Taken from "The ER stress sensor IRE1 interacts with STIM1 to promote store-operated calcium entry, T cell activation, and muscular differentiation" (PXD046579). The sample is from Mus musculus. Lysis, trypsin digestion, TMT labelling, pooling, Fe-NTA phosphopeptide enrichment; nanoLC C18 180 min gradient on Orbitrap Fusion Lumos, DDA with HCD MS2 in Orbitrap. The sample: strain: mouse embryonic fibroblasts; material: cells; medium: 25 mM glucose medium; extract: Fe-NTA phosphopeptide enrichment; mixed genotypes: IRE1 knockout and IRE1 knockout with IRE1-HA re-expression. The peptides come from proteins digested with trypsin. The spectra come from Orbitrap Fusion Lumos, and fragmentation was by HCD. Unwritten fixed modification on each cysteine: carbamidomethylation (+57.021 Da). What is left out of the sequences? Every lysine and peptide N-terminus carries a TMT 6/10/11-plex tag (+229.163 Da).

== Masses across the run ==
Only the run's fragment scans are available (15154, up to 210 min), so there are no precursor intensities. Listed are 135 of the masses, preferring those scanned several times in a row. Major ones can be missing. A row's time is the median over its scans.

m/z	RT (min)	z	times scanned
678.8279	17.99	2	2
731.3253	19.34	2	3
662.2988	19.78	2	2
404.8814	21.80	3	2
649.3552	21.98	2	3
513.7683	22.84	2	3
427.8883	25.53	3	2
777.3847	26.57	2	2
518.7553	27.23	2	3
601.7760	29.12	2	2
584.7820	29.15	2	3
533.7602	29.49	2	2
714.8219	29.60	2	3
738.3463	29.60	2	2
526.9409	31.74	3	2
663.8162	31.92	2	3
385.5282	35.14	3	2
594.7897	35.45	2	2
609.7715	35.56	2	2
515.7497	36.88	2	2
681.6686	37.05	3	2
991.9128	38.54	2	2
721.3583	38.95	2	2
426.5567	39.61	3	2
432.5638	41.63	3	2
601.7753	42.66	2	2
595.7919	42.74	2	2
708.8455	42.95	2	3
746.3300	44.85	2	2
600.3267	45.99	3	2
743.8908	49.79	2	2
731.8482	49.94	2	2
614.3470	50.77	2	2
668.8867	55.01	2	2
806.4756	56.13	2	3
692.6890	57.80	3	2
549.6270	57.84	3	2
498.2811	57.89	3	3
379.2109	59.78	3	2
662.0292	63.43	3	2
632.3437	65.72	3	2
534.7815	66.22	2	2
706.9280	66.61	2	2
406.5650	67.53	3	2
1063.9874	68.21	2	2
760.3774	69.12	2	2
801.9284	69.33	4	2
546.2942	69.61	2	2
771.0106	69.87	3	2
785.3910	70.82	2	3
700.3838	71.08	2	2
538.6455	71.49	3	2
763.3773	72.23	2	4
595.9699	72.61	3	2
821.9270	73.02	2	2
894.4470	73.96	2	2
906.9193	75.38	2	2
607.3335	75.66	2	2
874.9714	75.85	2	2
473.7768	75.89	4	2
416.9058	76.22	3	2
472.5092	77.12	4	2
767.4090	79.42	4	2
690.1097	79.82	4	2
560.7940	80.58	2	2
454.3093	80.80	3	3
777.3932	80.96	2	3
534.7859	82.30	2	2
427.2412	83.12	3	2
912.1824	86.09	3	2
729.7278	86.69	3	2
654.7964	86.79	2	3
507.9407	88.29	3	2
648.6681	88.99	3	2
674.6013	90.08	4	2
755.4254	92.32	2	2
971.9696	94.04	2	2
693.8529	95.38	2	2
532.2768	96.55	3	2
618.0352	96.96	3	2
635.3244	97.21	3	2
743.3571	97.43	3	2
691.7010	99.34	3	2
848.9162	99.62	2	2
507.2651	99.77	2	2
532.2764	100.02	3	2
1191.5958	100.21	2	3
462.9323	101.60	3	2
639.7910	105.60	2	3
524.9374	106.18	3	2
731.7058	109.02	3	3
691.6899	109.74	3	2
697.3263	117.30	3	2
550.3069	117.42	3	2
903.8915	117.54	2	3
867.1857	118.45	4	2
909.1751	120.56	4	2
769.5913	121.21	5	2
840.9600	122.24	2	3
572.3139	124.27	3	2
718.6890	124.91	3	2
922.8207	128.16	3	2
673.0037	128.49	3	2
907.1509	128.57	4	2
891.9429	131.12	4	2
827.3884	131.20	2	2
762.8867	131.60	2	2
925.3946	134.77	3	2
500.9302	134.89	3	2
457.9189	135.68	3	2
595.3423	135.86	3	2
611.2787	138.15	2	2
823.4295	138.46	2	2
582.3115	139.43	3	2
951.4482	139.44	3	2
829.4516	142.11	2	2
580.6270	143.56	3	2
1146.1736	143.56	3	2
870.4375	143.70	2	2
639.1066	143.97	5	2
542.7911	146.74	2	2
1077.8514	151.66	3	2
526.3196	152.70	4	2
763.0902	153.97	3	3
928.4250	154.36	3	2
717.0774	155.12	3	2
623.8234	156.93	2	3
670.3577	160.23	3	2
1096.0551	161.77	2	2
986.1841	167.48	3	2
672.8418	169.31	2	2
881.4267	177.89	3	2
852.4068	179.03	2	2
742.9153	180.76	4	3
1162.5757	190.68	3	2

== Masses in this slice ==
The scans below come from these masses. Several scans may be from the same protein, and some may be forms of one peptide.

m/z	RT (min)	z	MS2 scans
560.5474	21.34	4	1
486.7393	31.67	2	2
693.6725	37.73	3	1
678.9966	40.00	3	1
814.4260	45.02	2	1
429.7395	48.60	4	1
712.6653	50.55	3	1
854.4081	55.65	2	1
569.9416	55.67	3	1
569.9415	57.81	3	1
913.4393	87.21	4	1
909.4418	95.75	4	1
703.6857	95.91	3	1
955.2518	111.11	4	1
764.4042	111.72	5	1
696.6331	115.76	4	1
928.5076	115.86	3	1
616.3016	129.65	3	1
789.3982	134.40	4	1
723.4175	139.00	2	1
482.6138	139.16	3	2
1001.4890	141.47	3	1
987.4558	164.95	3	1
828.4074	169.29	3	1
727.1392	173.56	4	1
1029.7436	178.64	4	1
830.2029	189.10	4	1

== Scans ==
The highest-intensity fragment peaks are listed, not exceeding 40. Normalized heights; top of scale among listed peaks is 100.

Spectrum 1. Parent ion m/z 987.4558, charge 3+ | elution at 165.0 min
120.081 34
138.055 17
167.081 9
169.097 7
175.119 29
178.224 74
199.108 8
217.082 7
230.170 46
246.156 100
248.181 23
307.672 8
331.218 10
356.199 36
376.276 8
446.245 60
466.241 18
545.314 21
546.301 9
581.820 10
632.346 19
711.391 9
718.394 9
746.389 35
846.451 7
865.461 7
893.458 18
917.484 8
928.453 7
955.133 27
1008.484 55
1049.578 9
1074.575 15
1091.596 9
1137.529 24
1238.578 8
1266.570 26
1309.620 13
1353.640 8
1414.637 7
Fragment matches: F immonium (120.081), internal AP (169.097), y1+ (175.119), internal PT (199.108), tag ion (230.170), y2+ (246.156), y5++ (307.672), b1+ (331.218), y6++ (356.199), b2+ (446.245), internal PPRD (466.241), b3+ (545.314), y10-H3PO4++ (546.301), y11-H3PO4++ (581.820), b4+ (632.346), y6+ (711.391), a5+ (718.394), b5+ (746.389), a6+ (865.461), b6+ (893.458), b7+ (1008.484), y10-H3PO4+ (1091.596), b8+ (1137.529), a9+ (1238.578), b9+ (1266.570)
Proposed peptide: TDVSNFDEEFTGEAPTLS[+79.9663]PPRDAR - 85%; or TDVSNFDEEFTGEAPT[+79.9663]LSPPRDAR - 15%
Protein: Serine/threonine-protein kinase N1 (Pkn1, P70268)

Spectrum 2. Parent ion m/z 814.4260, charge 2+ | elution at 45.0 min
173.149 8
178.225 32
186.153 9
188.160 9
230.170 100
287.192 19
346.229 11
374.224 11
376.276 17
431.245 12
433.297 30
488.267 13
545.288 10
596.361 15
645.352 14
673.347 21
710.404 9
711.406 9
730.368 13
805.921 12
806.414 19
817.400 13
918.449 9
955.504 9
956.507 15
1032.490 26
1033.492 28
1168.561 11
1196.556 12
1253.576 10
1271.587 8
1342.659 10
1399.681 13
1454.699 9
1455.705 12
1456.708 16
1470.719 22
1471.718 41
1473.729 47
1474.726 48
Fragment matches: tag ion (230.170), b1+ (287.192), a2+ (346.229), b2+ (374.224), y1+ (376.276), b3+ (431.245), y2+ (433.297), b4+ (488.267), b5+ (545.288), y3+ (596.361), a6+ (645.352), b6+ (673.347), y4+ (710.404), b7+ (730.368), b8+ (817.400), b9+ (918.449), y7+ (955.504), b10+ (1032.490), b10+ isotope (1033.492)
Proposed peptide: GSGGGQGSTNYGK - 99%
Protein: Heterogeneous nuclear ribonucleoprotein A/B (Hnrnpab, Q99020)

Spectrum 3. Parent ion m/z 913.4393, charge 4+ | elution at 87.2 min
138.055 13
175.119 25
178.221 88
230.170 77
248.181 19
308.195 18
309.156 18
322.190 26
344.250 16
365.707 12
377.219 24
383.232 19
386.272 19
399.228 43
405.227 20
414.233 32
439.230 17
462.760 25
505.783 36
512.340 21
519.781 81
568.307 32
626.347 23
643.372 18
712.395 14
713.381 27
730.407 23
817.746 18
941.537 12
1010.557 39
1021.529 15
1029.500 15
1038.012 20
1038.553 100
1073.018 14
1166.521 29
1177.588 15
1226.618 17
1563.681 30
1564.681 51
Fragment matches: y1+ (175.119), tag ion (230.170), internal PPI (308.195), internal PPN (309.156), b3++ (322.190), b4++ (365.707), b1+ (386.272), b5-H2O++ (405.227), b5++ (414.233), y3+ (439.230), b6++ (462.760), internal PGK (512.340), b7++ (519.781), b8++ (568.307), b3-NH3+ (626.347), b3+ (643.372), b4-H2O+ (712.395), b4-NH3+ (713.381), b4+ (730.407), a7+ (1010.557), b7-NH3+ (1021.529), b7+ (1038.553), y10-CH4SO+ (1166.521), y14-CH4SO+ (1563.681), y14-CH4SO+ isotope (1564.681)
Proposed peptide: RQESPPNPPIS[+79.9663]PGKPANDTNSNNNM[+15.9949]TYR - 45%; or RQESPPNPPISPGKPANDTNS[+79.9663]NNNM[+15.9949]TYR - 25%; or RQESPPNPPISPGKPANDT[+79.9663]NSNNNM[+15.9949]TYR - 15%; or other - 15%
Protein: Activating transcription factor 7-interacting protein 1 (Atf7ip, Q7TT18)

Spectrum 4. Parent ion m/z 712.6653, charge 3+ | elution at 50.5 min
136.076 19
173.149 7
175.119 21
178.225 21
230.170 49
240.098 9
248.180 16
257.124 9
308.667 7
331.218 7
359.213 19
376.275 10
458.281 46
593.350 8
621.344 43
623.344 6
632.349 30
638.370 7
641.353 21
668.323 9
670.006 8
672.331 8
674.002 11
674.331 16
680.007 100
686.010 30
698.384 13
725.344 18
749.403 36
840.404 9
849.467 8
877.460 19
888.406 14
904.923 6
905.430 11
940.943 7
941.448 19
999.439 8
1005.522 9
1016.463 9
Fragment matches: Y immonium (136.076), y1+ (175.119), tag ion (230.170), internal QQ (257.124), y6++ (308.667), a1+ (331.218), b1+ (359.213), b2+ (458.281), a3+ (593.350), b3+ (621.344), parent-H3PO4+++ (680.007), b4+ (749.403), y15-H3PO4++ (840.404), a5+ (849.467), b5+ (877.460), y9-H3PO4+ (905.430), b6+ (1005.522)
Proposed peptide: EVYQQQQYGS[+79.9663]GGRGNR - 98%
Protein: Heterogeneous nuclear ribonucleoprotein A/B (Hnrnpab, Q99020)

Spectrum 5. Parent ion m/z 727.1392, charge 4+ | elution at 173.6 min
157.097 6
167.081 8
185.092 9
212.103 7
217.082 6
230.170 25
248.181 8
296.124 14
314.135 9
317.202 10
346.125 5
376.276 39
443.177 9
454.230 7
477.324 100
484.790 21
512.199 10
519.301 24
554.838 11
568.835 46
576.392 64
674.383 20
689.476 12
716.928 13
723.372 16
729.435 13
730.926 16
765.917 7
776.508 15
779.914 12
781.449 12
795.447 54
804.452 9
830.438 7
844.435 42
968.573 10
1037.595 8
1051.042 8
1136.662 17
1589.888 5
Fragment matches: internal PS-CO (157.097), internal PS-H2O (167.081), internal PS (185.092), internal PN (212.103), internal SE (217.082), tag ion (230.170), internal EPS-H2O (296.124), internal EPS (314.135), b1+ (317.202), internal SEE (346.125), y1+ (376.276), internal EPSE (443.177), internal PNLE (454.230), y2+ (477.324), b7++ (484.790), b8-H3PO4++ (519.301), b9-H3PO4++ (568.835), y3+ (576.392), b11-H3PO4++ (674.383), y4+ (689.476), b11++ (723.372), b12-H3PO4++ (730.926), y5+ (776.508), b12++ (779.914), b13-H3PO4++ (795.447), b13++ (844.435), b7+ (968.573), b8-H3PO4+ (1037.595), b9-H3PO4+ (1136.662), b13-H3PO4+ (1589.888)
Proposed peptide: SPVLRADS[+79.9663]VPNLEPSEESLVTK - 99%
Protein: Endoplasmic reticulum junction formation protein lunapark (Lnpk, Q7TQ95)

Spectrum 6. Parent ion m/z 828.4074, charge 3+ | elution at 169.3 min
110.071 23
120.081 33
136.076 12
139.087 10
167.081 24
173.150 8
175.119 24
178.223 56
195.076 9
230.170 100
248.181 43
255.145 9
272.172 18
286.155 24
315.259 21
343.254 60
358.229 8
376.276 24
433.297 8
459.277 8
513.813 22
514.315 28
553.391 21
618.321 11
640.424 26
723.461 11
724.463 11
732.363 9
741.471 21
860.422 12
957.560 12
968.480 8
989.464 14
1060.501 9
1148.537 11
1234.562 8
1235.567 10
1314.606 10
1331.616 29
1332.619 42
Fragment matches: F immonium (120.081), y1+ (175.119), tag ion (230.170), y2-NH3+ (255.145), y2+ (272.172), a1+ (315.259), b1+ (343.254), b3+ (553.391), y6+ (618.321), b4+ (640.424), b5-H2O+ (723.461), y7+ (732.363), b5+ (741.471), y8+ (860.422), b7-H3PO4+ (957.560), y9+ (989.464), y10+ (1060.501), y12+ (1234.562), y12+ isotope (1235.567), y13+ (1331.616), y13+ isotope (1332.619)
Proposed peptide: IPISTFS[+79.9663]PPSSAEQNSSATPR - 99%
Protein: Activating transcription factor 7-interacting protein 1 (Atf7ip, Q7TT18)

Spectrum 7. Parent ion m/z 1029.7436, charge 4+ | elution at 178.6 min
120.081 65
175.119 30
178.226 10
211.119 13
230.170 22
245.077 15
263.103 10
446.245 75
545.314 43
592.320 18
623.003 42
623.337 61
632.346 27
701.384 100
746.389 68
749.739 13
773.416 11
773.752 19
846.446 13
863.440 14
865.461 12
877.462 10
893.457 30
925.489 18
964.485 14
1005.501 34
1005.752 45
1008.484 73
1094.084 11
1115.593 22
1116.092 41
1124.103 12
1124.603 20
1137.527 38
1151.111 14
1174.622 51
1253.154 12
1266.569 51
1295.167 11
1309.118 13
Against scan 1, this peptide measures about 1155.60 Da heavier. Shared peaks include that scan's b3+, b4+, b5+, b6+, b7+, b8+, b9+ and y1+.
Fragment matches: F immonium (120.081), y1+ (175.119), tag ion (230.170), internal DE (245.077), internal FD (263.103), b2+ (446.245), b3+ (545.314), y5+ (592.320), y17+++ (623.003), y17+++ isotope (623.337), b4+ (632.346), y13++ (701.384), b5+ (746.389), y8+ (863.440), a6+ (865.461), b6+ (893.457), y17-NH3++ (925.489), y9+ (964.485), b7+ (1008.484), y21-H3PO4++ (1124.103), y21-H3PO4++ isotope (1124.603), b8+ (1137.527), y11+ (1174.622), b9+ (1266.569), b22-H3PO4++ (1309.118)
Proposed peptide: TDVSNFDEEFTGEAPTLS[+79.9663]PPRDARPLTAAEQAAFR - 75%; or TDVSNFDEEFTGEAPT[+79.9663]LSPPRDARPLTAAEQAAFR - 15%; or other - 10%
Protein: Serine/threonine-protein kinase N1 (Pkn1, P70268)

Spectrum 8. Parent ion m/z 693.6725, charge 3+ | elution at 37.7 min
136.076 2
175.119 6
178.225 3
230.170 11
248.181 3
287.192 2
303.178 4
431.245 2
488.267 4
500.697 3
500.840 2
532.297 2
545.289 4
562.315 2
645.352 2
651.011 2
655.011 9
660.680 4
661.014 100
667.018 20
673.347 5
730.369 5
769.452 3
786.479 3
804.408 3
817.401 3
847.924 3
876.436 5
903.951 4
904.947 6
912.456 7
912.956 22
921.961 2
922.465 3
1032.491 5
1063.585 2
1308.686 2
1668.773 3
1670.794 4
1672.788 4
Relative to scan 2, the neutral mass is about 451.16 Da heavier. Shared peaks include that scan's b1+, b3+, b4+, b5+, b6+, b7+, b8+ and b10+.
Fragment matches: Y immonium (136.076), y1+ (175.119), tag ion (230.170), b1+ (287.192), y2+ (303.178), b3+ (431.245), b4+ (488.267), y7-H3PO4++ (532.297), b5+ (545.289), a6+ (645.352), parent-H3PO4+++ (661.014), b6+ (673.347), b7+ (730.369), y5-H3PO4+ (786.479), y14-H3PO4++ (804.408), b8+ (817.401), y15-H3PO4++ (847.924), b10+ (1032.491), y7-H3PO4+ (1063.585), y10-H3PO4+ (1308.686)
Proposed peptide: GSGGGQGSTNYGKS[+79.9663]QR - 99%
Protein: Heterogeneous nuclear ribonucleoprotein A/B (Hnrnpab, Q99020)

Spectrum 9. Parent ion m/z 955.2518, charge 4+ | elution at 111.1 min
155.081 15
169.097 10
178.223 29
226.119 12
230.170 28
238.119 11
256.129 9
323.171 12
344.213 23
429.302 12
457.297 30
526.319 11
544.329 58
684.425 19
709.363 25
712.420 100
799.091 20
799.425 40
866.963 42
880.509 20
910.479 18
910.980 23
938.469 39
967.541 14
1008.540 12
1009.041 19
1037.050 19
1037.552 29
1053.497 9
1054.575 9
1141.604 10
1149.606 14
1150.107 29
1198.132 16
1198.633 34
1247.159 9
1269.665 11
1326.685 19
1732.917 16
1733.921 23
Fragment matches: internal GP (155.081), internal PA (169.097), internal PQ (226.119), tag ion (230.170), internal SPA-H2O (238.119), internal SPA (256.129), internal PPQ (323.171), b1+ (344.213), a2+ (429.302), b2+ (457.297), b3-H2O+ (526.319), b3+ (544.329), a5+ (684.425), y7+ (709.363), b5+ (712.420), y23+++ (799.091), y23+++ isotope (799.425), y16++ (866.963), b7+ (880.509), y17++ (910.479), y17++ isotope (910.980), y10+ (938.469), b8+ (967.541), y19++ (1008.540), y19++ isotope (1009.041), y20++ (1037.050), b9-NH3+ (1037.552), y11+ (1053.497), b9+ (1054.575), b10+ (1141.604), y22++ (1149.606), y22++ isotope (1150.107), y23++ (1198.132), y23++ isotope (1198.633), b11+ (1269.665), b12+ (1326.685), y16+ (1732.917), y16+ isotope (1733.921)
Proposed peptide: NLSPAPASSSQGPPPQGPVSPGPAKDASAPGGPPER - 99%
Protein: Endoplasmic reticulum junction formation protein lunapark (Lnpk, Q7TQ95)

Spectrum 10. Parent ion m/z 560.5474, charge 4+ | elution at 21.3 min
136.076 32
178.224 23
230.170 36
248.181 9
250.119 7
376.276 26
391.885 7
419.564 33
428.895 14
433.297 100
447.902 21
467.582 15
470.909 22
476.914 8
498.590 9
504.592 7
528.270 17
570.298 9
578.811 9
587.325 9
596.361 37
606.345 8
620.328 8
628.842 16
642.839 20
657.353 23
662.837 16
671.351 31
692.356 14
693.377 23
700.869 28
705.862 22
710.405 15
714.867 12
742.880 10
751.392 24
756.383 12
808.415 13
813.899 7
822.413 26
Fragment matches: Y immonium (136.076), tag ion (230.170), y1+ (376.276), b11+++ (428.895), y2+ (433.297), b12+++ (447.902), b13+++ (476.914), b10-NH3++ (570.298), b10++ (578.811), y3+ (596.361), b11++ (642.839), b12-NH3++ (662.837), b12++ (671.351), y4-NH3+ (693.377), b13-H2O++ (705.862), y4+ (710.405), b13++ (714.867), b14-H2O++ (756.383), b15-NH3++ (813.899), b15++ (822.413)
Proposed peptide: NR[+14.0157]GNRGSGGGQGSTNYGK - 20%; or NRGNR[+14.0157]GSGGGQGSTNYGK - 20%; or other - 60%
Protein: Heterogeneous nuclear ribonucleoprotein A/B (Hnrnpab, Q99020), if the peptide is right

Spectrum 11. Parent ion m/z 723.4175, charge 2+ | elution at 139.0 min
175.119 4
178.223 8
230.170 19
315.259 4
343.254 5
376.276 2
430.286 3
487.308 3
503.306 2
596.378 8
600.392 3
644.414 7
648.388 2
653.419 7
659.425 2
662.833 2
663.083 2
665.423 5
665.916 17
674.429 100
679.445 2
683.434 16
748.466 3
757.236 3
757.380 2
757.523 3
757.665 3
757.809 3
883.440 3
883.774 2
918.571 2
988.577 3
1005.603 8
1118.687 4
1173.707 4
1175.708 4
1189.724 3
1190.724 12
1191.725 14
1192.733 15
Fragment matches: y1+ (175.119), tag ion (230.170), a1+ (315.259), b1+ (343.254), b2+ (430.286), b3+ (487.308), y7-H3PO4++ (503.306), b4+ (600.392), parent-H3PO4++ (674.429), y3+ (679.445), y4-H3PO4+ (748.466), y6-H3PO4+ (918.571), y7-H3PO4+ (1005.603)
Proposed peptide: LSGLS[+79.9663]FKR - 99%
Protein: MARCKS-related protein (Marcksl1, P28667)

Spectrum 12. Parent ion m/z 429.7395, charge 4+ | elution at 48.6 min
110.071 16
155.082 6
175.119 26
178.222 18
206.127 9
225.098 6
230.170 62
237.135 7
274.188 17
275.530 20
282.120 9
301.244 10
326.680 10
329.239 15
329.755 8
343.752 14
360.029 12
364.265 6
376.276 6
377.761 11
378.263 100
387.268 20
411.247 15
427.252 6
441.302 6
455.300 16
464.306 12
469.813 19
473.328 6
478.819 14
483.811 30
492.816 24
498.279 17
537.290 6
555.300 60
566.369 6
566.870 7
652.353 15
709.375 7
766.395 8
Fragment matches: H immonium (110.071), internal PG (155.082), y1+ (175.119), y3++ (206.127), internal SH (225.098), tag ion (230.170), internal HV (237.135), y2+ (274.188), internal GSH (282.120), a1+ (301.244), y6++ (326.680), b1+ (329.239), b2++ (343.752), b3-H3PO4++ (378.263), y3+ (411.247), b3++ (427.252), b5-H3PO4++ (455.300), b6-H3PO4++ (483.811), y4+ (498.279), y5-H2O+ (537.290), y5+ (555.300), y6+ (652.353), y7+ (709.375), y8+ (766.395)
Proposed peptide: VKS[+79.9663]PGGPGSHVR - 99%
Protein: Tripartite motif-containing protein 3 (Trim3, Q9R1R2)

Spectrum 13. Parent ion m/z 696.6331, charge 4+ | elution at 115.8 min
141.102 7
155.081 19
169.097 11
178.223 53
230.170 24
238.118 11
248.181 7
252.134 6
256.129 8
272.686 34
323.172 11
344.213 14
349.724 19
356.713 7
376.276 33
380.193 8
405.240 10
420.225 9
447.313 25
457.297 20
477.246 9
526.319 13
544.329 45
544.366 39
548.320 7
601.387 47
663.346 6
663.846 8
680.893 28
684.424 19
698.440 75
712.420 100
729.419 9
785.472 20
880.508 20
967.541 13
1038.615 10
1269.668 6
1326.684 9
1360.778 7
Relative to scan 9, the neutral mass is about 1034.47 Da lighter. Shared peaks include scan 9's b1+, b2+, b3+, b5+, b7+, b8+, b11+ and b12+. Shifted by that mass, divided by the ion's charge: that scan's y16+ to 698.440 (y5+ here), y16++ to 349.724 (y5++ here), y23++ to 680.893 (y12++ here).
Fragment matches: internal PA-CO (141.102), internal GP (155.081), internal PA (169.097), tag ion (230.170), internal SPA-H2O (238.118), internal GPP (252.134), internal SPA (256.129), y3++ (272.686), internal PPQ (323.172), b1+ (344.213), y5++ (349.724), y1+ (376.276), internal QGPP (380.193), internal PPPQ (420.225), y2+ (447.313), b2+ (457.297), internal PPPQG (477.246), b3-H2O+ (526.319), b3+ (544.329), y3+ (544.366), y4+ (601.387), y12++ (680.893), a5+ (684.424), y5+ (698.440), b5+ (712.420), y13++ (729.419), y6+ (785.472), b7+ (880.508), b8+ (967.541), y9+ (1038.615), b11+ (1269.668), b12+ (1326.684), y12+ (1360.778)
Proposed peptide: NLSPAPASSSQGPPPQGPVSPGPAK - 99%
Protein: Endoplasmic reticulum junction formation protein lunapark (Lnpk, Q7TQ95)

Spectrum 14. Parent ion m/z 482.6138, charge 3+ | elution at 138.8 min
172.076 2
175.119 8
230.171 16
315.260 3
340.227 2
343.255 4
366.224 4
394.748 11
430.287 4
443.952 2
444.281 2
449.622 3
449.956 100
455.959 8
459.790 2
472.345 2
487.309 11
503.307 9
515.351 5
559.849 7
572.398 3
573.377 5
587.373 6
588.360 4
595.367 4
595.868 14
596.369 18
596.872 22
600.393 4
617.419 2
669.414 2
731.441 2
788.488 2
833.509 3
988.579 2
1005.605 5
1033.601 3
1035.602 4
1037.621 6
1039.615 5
The same neutral mass as scan 11, at another charge and at about the same time. Recurring here: that scan's b1+, b2+, b3+, b4+ and y1+.
Fragment matches: y1+ (175.119), tag ion (230.171), a1+ (315.260), y3++ (340.227), b1+ (343.255), b2+ (430.287), parent-H3PO4+++ (449.956), y6-H3PO4++ (459.790), b3+ (487.309), y7-H3PO4++ (503.307), y2-NH3+ (515.351), a4+ (572.398), b7-H3PO4++ (587.373), b4+ (600.393), b5-H3PO4+ (669.414), y7-H3PO4+ (1005.605)
Proposed peptide: LSGLS[+79.9663]FKR - 99%
Protein: MARCKS-related protein (Marcksl1, P28667)

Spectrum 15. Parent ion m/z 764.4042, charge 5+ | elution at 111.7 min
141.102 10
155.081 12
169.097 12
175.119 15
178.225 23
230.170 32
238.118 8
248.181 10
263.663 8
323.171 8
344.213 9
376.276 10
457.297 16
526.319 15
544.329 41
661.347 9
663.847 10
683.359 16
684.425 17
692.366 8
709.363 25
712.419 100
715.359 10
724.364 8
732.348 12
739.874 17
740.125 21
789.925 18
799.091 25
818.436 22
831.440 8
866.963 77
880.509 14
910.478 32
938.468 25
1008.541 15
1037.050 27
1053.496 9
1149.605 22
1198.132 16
The same neutral mass as scan 9, in a different charge state. Recurring here: that scan's y11+, y16++, y17++, y19++, y20++, y22++, y23++ and y23+++.
Fragment matches: internal PA-CO (141.102), internal GP (155.081), internal PA (169.097), y1+ (175.119), tag ion (230.170), internal PPQ (323.171), b1+ (344.213), b2+ (457.297), b3-H2O+ (526.319), b3+ (544.329), a5+ (684.425), y7+ (709.363), b5+ (712.419), y14++ (789.925), y23+++ (799.091), y15++ (818.436), y24+++ (831.440), y16++ (866.963), b7+ (880.509), y17++ (910.478), y10+ (938.468), y19++ (1008.541), y20++ (1037.050), y11+ (1053.496), y22++ (1149.605), y23++ (1198.132)
Proposed peptide: NLSPAPASSSQGPPPQGPVSPGPAKDASAPGGPPER - 99%
Protein: Endoplasmic reticulum junction formation protein lunapark (Lnpk, Q7TQ95)

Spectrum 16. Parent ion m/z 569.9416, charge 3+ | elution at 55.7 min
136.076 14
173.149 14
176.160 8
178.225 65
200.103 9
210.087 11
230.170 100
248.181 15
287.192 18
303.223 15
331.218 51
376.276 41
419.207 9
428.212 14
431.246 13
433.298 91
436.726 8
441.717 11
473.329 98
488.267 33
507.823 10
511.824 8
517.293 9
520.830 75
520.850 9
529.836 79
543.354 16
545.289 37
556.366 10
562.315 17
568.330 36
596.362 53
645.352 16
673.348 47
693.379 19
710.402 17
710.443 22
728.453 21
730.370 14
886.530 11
Compared with scan 2, the neutral mass is about 79.97 Da heavier. The peaks in common include scan 2's b4+, b5+, b6+, b7+, y1+, y2+, y3+ and y4+.
Fragment matches: Y immonium (136.076), tag ion (230.170), b1+ (287.192), y1+ (376.276), b3+ (431.246), y2+ (433.298), b4+ (488.267), a5+ (517.293), b5+ (545.289), y3+ (596.362), a6+ (645.352), b6+ (673.348), y4-NH3+ (693.379), y4+ (710.402), b7+ (730.370)
Proposed peptide: GSGGGQGS[+79.9663]TNYGK - 80%; or GSGGGQGST[+79.9663]NYGK - 20%
Protein: Heterogeneous nuclear ribonucleoprotein A/B (Hnrnpab, Q99020)

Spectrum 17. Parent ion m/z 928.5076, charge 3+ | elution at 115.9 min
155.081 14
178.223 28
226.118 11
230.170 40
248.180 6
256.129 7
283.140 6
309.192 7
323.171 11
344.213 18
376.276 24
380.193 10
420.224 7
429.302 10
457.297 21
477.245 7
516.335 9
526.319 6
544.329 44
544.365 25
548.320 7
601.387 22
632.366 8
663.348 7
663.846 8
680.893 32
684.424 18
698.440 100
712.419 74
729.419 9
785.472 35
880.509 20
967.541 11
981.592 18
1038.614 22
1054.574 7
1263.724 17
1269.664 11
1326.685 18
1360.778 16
Same neutral mass as scan 13, in a different charge state and at about the same time. Shared peaks include scan 13's y3+, y4+, y5+, y6+, y9+, y12+, y12++ and y13++.
Fragment matches: internal GP (155.081), internal PQ (226.118), tag ion (230.170), internal SPA (256.129), internal QGP (283.140), internal PPQ (323.171), b1+ (344.213), y1+ (376.276), internal QGPP (380.193), internal PPPQ (420.224), a2+ (429.302), b2+ (457.297), internal PPPQG (477.245), a3+ (516.335), b3-H2O+ (526.319), b3+ (544.329), y3+ (544.365), y4+ (601.387), y11++ (632.366), y12++ (680.893), a5+ (684.424), y5+ (698.440), b5+ (712.419), y13++ (729.419), y6+ (785.472), b7+ (880.509), b8+ (967.541), y8+ (981.592), y9+ (1038.614), b9+ (1054.574), y11+ (1263.724), b11+ (1269.664), b12+ (1326.685), y12+ (1360.778)
Proposed peptide: NLSPAPASSSQGPPPQGPVSPGPAK - 99%
Protein: Endoplasmic reticulum junction formation protein lunapark (Lnpk, Q7TQ95)

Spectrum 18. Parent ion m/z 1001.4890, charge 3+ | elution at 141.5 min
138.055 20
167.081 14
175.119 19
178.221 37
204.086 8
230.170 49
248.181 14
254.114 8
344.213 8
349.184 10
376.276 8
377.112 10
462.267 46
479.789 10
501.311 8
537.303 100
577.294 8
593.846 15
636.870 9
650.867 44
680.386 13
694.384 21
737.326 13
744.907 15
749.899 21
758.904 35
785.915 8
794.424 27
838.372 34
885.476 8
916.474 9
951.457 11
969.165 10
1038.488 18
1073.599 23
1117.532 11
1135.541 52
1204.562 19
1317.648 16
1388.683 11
Fragment matches: y1+ (175.119), tag ion (230.170), b1+ (344.213), y3+ (349.184), internal TCD (377.112), y4+ (462.267), b4++ (479.789), b5++ (537.303), y5+ (577.294), b6++ (593.846), b7++ (650.867), b8++ (694.384), y6+ (737.326), b9-H2O++ (749.899), b9++ (758.904), b10-NH3++ (785.915), b10++ (794.424), y7+ (838.372), b12-H3PO4++ (885.476), y8+ (951.457), y9+ (1038.488), b5+ (1073.599), y10-H2O+ (1117.532), y10+ (1135.541), y11-H3PO4+ (1204.562), y12-H3PO4+ (1317.648), y13-H3PO4+ (1388.683)
Proposed peptide: NKQEDLNSEALS[+79.9663]PSITCDLSSR - 99%
Protein: Activating transcription factor 7-interacting protein 1 (Atf7ip, Q7TT18)

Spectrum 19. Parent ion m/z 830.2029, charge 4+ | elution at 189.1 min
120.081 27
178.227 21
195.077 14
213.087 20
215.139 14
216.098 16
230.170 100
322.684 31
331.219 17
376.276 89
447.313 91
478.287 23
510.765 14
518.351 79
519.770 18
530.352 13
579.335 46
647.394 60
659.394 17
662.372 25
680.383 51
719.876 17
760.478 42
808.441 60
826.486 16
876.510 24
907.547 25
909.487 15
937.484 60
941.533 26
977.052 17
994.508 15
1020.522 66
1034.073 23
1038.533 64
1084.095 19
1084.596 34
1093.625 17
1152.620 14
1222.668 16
Fragment matches: F immonium (120.081), internal TI (215.139), internal TN (216.098), tag ion (230.170), b1+ (331.219), y1+ (376.276), y2+ (447.313), b2+ (478.287), y3+ (518.351), internal TAK (530.352), b3+ (579.335), y4+ (647.394), internal ETAK (659.394), b4-H2O+ (662.372), b4+ (680.383), y5+ (760.478), b5+ (808.441), y11++ (876.510), y6+ (907.547), a6+ (909.487), b6+ (937.484), b7-H2O+ (1020.522), b7+ (1038.533), y15++ (1084.095), y15++ isotope (1084.596), y7+ (1093.625), y8+ (1222.668)
Proposed peptide: TFTTQETITNAETAKEWFLEAAK - 99%
Protein: Glucose-6-phosphate isomerase (Gpi, P06745)

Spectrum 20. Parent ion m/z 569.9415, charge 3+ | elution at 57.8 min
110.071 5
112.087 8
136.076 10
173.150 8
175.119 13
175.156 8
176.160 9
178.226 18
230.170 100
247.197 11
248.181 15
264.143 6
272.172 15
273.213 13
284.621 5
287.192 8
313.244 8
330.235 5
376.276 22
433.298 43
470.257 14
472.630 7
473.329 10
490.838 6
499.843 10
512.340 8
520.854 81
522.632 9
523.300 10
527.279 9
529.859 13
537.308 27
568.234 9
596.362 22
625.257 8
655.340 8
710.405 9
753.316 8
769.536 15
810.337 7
Compared with scan 2, this peptide measures about 79.97 Da heavier. Recurring here: that scan's b1+, y1+, y2+, y3+ and y4+. Moved by the same mass: that scan's b4+ to 568.234, b5+ to 625.257, b6+ to 753.316, b7+ to 810.337.
Fragment matches: Y immonium (136.076), tag ion (230.170), b1+ (287.192), y1+ (376.276), y2+ (433.298), b4-H3PO4+ (470.257), b5-H3PO4+ (527.279), b4+ (568.234), y3+ (596.362), b5+ (625.257), b6-H3PO4+ (655.340), y4+ (710.405), b6+ (753.316), b7+ (810.337)
Proposed peptide: GS[+79.9663]GGGQGSTNYGK - 99%
Protein: Heterogeneous nuclear ribonucleoprotein A/B (Hnrnpab, Q99020)

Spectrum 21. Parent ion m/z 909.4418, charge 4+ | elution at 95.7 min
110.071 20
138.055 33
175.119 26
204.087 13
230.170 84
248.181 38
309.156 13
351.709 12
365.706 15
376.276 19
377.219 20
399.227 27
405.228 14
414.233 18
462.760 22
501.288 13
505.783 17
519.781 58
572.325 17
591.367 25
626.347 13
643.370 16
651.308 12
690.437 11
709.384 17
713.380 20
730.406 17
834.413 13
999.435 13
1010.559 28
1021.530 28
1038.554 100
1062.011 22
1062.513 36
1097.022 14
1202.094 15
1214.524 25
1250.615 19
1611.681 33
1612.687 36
Fragment matches: y1+ (175.119), tag ion (230.170), internal PPN (309.156), b4++ (365.706), b5-H2O++ (405.228), b5++ (414.233), b6++ (462.760), b7++ (519.781), b3-NH3+ (626.347), b3+ (643.370), b4-NH3+ (713.380), b4+ (730.406), y8+ (999.435), a7+ (1010.559), b7-NH3+ (1021.530), b7+ (1038.554), y17++ (1062.011), y17++ isotope (1062.513), y10+ (1214.524), y14+ (1611.681), y14+ isotope (1612.687)
Proposed peptide: RQESPPNPPIS[+79.9663]PGKPANDTNSNNNMTYR - 90%
Protein: Activating transcription factor 7-interacting protein 1 (Atf7ip, Q7TT18)

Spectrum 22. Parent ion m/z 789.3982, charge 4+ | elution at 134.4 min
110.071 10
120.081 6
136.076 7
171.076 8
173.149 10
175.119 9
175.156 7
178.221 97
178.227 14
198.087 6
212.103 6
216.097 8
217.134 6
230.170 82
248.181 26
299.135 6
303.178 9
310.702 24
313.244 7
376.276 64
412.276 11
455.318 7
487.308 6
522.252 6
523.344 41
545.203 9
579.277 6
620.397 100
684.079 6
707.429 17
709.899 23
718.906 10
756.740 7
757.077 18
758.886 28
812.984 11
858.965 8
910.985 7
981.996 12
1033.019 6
Fragment matches: F immonium (120.081), internal NT-H2O (198.087), internal PN (212.103), internal NT (216.097), tag ion (230.170), internal PNS (299.135), y3++ (310.702), y1+ (376.276), b2-H3PO4+ (412.276), internal KP (455.318), internal EK (487.308), y2+ (523.344), internal PNSMD (545.203), b3-H2O+ (579.277), y3+ (620.397), y4+ (707.429), b10-H3PO4++ (709.899), b10++ (758.886), b13-H3PO4++ (858.965), b15-H3PO4++ (981.996)
Proposed peptide: S[+79.9663]ISGTSTSEKPNSMDTANTSPFK - 55%; or SIS[+79.9663]GTSTSEKPNSMDTANTSPFK - 15%; or SISGTS[+79.9663]TSEKPNSMDTANTSPFK - 5%; or SISGT[+79.9663]STSEKPNSMDTANTSPFK - 5%; or other - 20%
Protein: RAS protein activator like 2 (Rasal2, E9PW37)

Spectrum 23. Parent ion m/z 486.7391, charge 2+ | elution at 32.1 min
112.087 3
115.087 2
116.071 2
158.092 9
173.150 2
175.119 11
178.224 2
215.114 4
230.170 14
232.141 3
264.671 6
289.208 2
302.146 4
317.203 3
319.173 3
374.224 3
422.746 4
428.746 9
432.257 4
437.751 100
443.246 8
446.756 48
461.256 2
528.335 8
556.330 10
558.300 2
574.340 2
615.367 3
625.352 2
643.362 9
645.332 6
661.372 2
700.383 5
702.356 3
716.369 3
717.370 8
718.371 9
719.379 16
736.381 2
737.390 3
Fragment matches: R-NH3 immonium (112.087), y1-NH3+ (158.092), y1+ (175.119), y2-NH3+ (215.114), tag ion (230.170), y2+ (232.141), a1+ (289.208), y3-NH3+ (302.146), b1+ (317.203), y3+ (319.173), b2+ (374.224), y4+ (432.257), parent-H3PO4++ (437.751), b3-H3PO4+ (443.246), b4-H3PO4+ (556.330), y6-H3PO4+ (558.300), b5-H3PO4+ (643.362), b6-H3PO4+ (700.383)
Proposed peptide: SGS[+79.9663]LSGR - 98%
Protein: Serine/threonine-protein kinase N1 (Pkn1, P70268) (or a close relative)

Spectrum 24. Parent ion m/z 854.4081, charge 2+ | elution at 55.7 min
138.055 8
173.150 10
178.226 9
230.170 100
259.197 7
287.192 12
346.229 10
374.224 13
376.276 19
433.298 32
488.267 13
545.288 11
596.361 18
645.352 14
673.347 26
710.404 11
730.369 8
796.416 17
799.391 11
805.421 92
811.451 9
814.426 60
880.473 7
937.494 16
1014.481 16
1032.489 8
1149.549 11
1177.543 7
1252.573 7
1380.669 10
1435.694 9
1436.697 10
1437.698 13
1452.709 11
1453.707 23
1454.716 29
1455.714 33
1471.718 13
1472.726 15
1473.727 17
The same neutral mass as scan 20, at another charge, but 2 min earlier. A modification may sit on another residue here, which would move the fragments between the two sites. The peaks in common include that scan's b1+, y1+, y2+, y3+ and y4+.
Fragment matches: tag ion (230.170), a1+ (259.197), b1+ (287.192), a2+ (346.229), b2+ (374.224), y1+ (376.276), y2+ (433.298), b4+ (488.267), b5+ (545.288), y3+ (596.361), a6+ (645.352), b6+ (673.347), y4+ (710.404), b7+ (730.369), b8-H3PO4+ (799.391), parent-H3PO4++ (805.421), y5+ (811.451), y6-H3PO4+ (880.473), y7-H3PO4+ (937.494), b10-H3PO4+ (1014.481), b11-H3PO4+ (1177.543)
Proposed peptide: GSGGGQGS[+79.9663]TNYGK - 98%
Protein: Heterogeneous nuclear ribonucleoprotein A/B (Hnrnpab, Q99020)

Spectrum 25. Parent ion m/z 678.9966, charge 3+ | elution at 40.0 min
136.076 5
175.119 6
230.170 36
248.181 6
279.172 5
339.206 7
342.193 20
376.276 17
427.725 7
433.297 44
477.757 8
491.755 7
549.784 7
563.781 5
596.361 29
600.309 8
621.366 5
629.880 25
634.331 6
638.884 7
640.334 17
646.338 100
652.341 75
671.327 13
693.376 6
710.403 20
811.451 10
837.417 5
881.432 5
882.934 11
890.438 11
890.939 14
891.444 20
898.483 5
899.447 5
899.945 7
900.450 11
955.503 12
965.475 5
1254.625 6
Relative to scan 20, this peptide measures about 327.17 Da heavier. Recurring here: scan 20's y1+, y2+, y3+ and y4+.
Fragment matches: Y immonium (136.076), tag ion (230.170), b3++ (279.172), b5-H3PO4++ (342.193), y1+ (376.276), b8-H3PO4++ (427.725), y2+ (433.297), b9-H3PO4++ (491.755), b11-H3PO4++ (563.781), y3+ (596.361), parent-H3PO4+++ (646.338), b13-H3PO4++ (671.327), y4-NH3+ (693.376), y4+ (710.403), y5+ (811.451), y6+ (898.483), y7+ (955.503), y11+ (1254.625)
Proposed peptide: GNRGS[+79.9663]GGGQGSTNYGK - 99%
Protein: Heterogeneous nuclear ribonucleoprotein A/B (Hnrnpab, Q99020)

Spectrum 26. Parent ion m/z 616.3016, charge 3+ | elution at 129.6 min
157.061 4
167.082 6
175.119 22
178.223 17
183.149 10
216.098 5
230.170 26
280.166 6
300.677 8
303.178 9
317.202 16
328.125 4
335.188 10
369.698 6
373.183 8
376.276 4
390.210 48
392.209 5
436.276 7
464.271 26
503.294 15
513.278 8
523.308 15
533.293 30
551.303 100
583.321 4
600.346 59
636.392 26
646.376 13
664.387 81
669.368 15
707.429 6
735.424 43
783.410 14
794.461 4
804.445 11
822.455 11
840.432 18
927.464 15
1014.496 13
Fragment matches: y1+ (175.119), internal SQ (216.098), tag ion (230.170), y5++ (300.677), y2+ (303.178), b1+ (317.202), y6-H3PO4++ (335.188), y3-NH3+ (373.183), y3+ (390.210), y7-H3PO4++ (392.209), a2+ (436.276), b2+ (464.271), y4+ (503.294), a3+ (523.308), b3-H2O+ (533.293), b3+ (551.303), y5-NH3+ (583.321), y5+ (600.346), a4+ (636.392), b4-H2O+ (646.376), b4+ (664.387), y6-H3PO4+ (669.368), a5+ (707.429), b5+ (735.424), y7-H3PO4+ (783.410), a6+ (794.461), b6-H2O+ (804.445), b6+ (822.455), y8-H3PO4+ (840.432), y9-H3PO4+ (927.464), y10-H3PO4+ (1014.496)
Proposed peptide: SFSLASSGNS[+79.9663]PISQR - 99%
Protein: Oxysterol-binding protein-related protein 11 (Osbpl11, Q8CI95)

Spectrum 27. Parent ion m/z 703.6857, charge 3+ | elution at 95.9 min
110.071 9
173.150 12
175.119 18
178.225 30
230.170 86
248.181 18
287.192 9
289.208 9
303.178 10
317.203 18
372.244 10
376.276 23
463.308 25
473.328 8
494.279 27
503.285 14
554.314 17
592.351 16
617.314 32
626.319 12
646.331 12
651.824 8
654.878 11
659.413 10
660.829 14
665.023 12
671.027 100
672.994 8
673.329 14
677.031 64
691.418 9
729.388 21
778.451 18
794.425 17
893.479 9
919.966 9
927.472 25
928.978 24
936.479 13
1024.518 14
Fragment matches: tag ion (230.170), a1+ (289.208), b1+ (317.203), b3-H3PO4++ (372.244), y1+ (376.276), y2+ (463.308), b5-H3PO4++ (494.279), y3+ (592.351), b7-H3PO4++ (617.314), b8-H3PO4++ (660.829), parent-H3PO4+++ (671.027), y4+ (691.418), y5+ (778.451), y6+ (893.479), y7+ (1024.518)
Proposed peptide: SKS[+79.9663]EDMDSVESK - 90%; or S[+79.9663]KSEDMDSVESK - 10%
Protein: Activating transcription factor 7-interacting protein 1 (Atf7ip, Q7TT18)

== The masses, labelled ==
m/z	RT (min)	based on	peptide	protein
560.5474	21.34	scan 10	NR[+14.0157]GNRGSGGGQGSTNYGK (only a guess)	Hnrnpab, if the peptide is right
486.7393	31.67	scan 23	SGS[+79.9663]LSGR	Pkn1 (or a close relative)
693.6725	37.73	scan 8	GSGGGQGSTNYGKS[+79.9663]QR	Hnrnpab
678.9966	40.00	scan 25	GNRGS[+79.9663]GGGQGSTNYGK	Hnrnpab
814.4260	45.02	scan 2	GSGGGQGSTNYGK	Hnrnpab
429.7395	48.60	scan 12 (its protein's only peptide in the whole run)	VKS[+79.9663]PGGPGSHVR	Trim3 (rests on one peptide)
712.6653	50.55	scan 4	EVYQQQQYGS[+79.9663]GGRGNR	Hnrnpab
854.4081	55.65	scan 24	GSGGGQGS[+79.9663]TNYGK	Hnrnpab
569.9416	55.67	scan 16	GSGGGQGS[+79.9663]TNYGK (site uncertain)	Hnrnpab
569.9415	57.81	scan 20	GS[+79.9663]GGGQGSTNYGK	Hnrnpab
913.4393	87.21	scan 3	RQESPPNPPIS[+79.9663]PGKPANDTNSNNNM[+15.9949]TYR (site uncertain)	Atf7ip
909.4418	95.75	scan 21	RQESPPNPPIS[+79.9663]PGKPANDTNSNNNMTYR	Atf7ip
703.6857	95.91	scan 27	SKS[+79.9663]EDMDSVESK (site uncertain)	Atf7ip
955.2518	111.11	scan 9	NLSPAPASSSQGPPPQGPVSPGPAKDASAPGGPPER	Lnpk
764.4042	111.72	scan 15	NLSPAPASSSQGPPPQGPVSPGPAKDASAPGGPPER	Lnpk
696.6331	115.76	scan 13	NLSPAPASSSQGPPPQGPVSPGPAK	Lnpk
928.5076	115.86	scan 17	NLSPAPASSSQGPPPQGPVSPGPAK	Lnpk
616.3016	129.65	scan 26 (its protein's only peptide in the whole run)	SFSLASSGNS[+79.9663]PISQR	Osbpl11 (rests on one peptide)
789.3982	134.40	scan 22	S[+79.9663]ISGTSTSEKPNSMDTANTSPFK (site uncertain)	Rasal2
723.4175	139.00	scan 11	LSGLS[+79.9663]FKR	Marcksl1
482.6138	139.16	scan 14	LSGLS[+79.9663]FKR	Marcksl1
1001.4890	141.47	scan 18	NKQEDLNSEALS[+79.9663]PSITCDLSSR	Atf7ip
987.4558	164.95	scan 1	TDVSNFDEEFTGEAPTLS[+79.9663]PPRDAR (site uncertain)	Pkn1
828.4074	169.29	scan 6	IPISTFS[+79.9663]PPSSAEQNSSATPR	Atf7ip
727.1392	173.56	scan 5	SPVLRADS[+79.9663]VPNLEPSEESLVTK	Lnpk
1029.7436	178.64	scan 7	TDVSNFDEEFTGEAPTLS[+79.9663]PPRDARPLTAAEQAAFR (site uncertain)	Pkn1
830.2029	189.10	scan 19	TFTTQETITNAETAKEWFLEAAK	Gpi

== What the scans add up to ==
- Scans 1, 7 and 23: 3 peptides of Serine/threonine-protein kinase N1 (Pkn1, P70268). These scans cover residues 375-381 and 903-937 of its 946 residues. 1 of the peptides could also come from a close relative.
- Scans 2, 4, 8, 16, 20, 24 and 25: 4 peptides of Heterogeneous nuclear ribonucleoprotein A/B (Hnrnpab, Q99020). These scans cover residues 238-253 and 256-274 of its 285 residues. Scan 10 may belong here too.
- Scans 3, 6, 18, 21 and 27: 4 peptides of Activating transcription factor 7-interacting protein 1 (Atf7ip, Q7TT18). These scans cover residues 101-122, 591-602, 697-724 and 945-965 of its 1306 residues.
- Scans 5, 9, 13, 15 and 17: 3 peptides of Endoplasmic reticulum junction formation protein lunapark (Lnpk, Q7TQ95). These scans cover residues 175-210 and 404-425 of its 425 residues.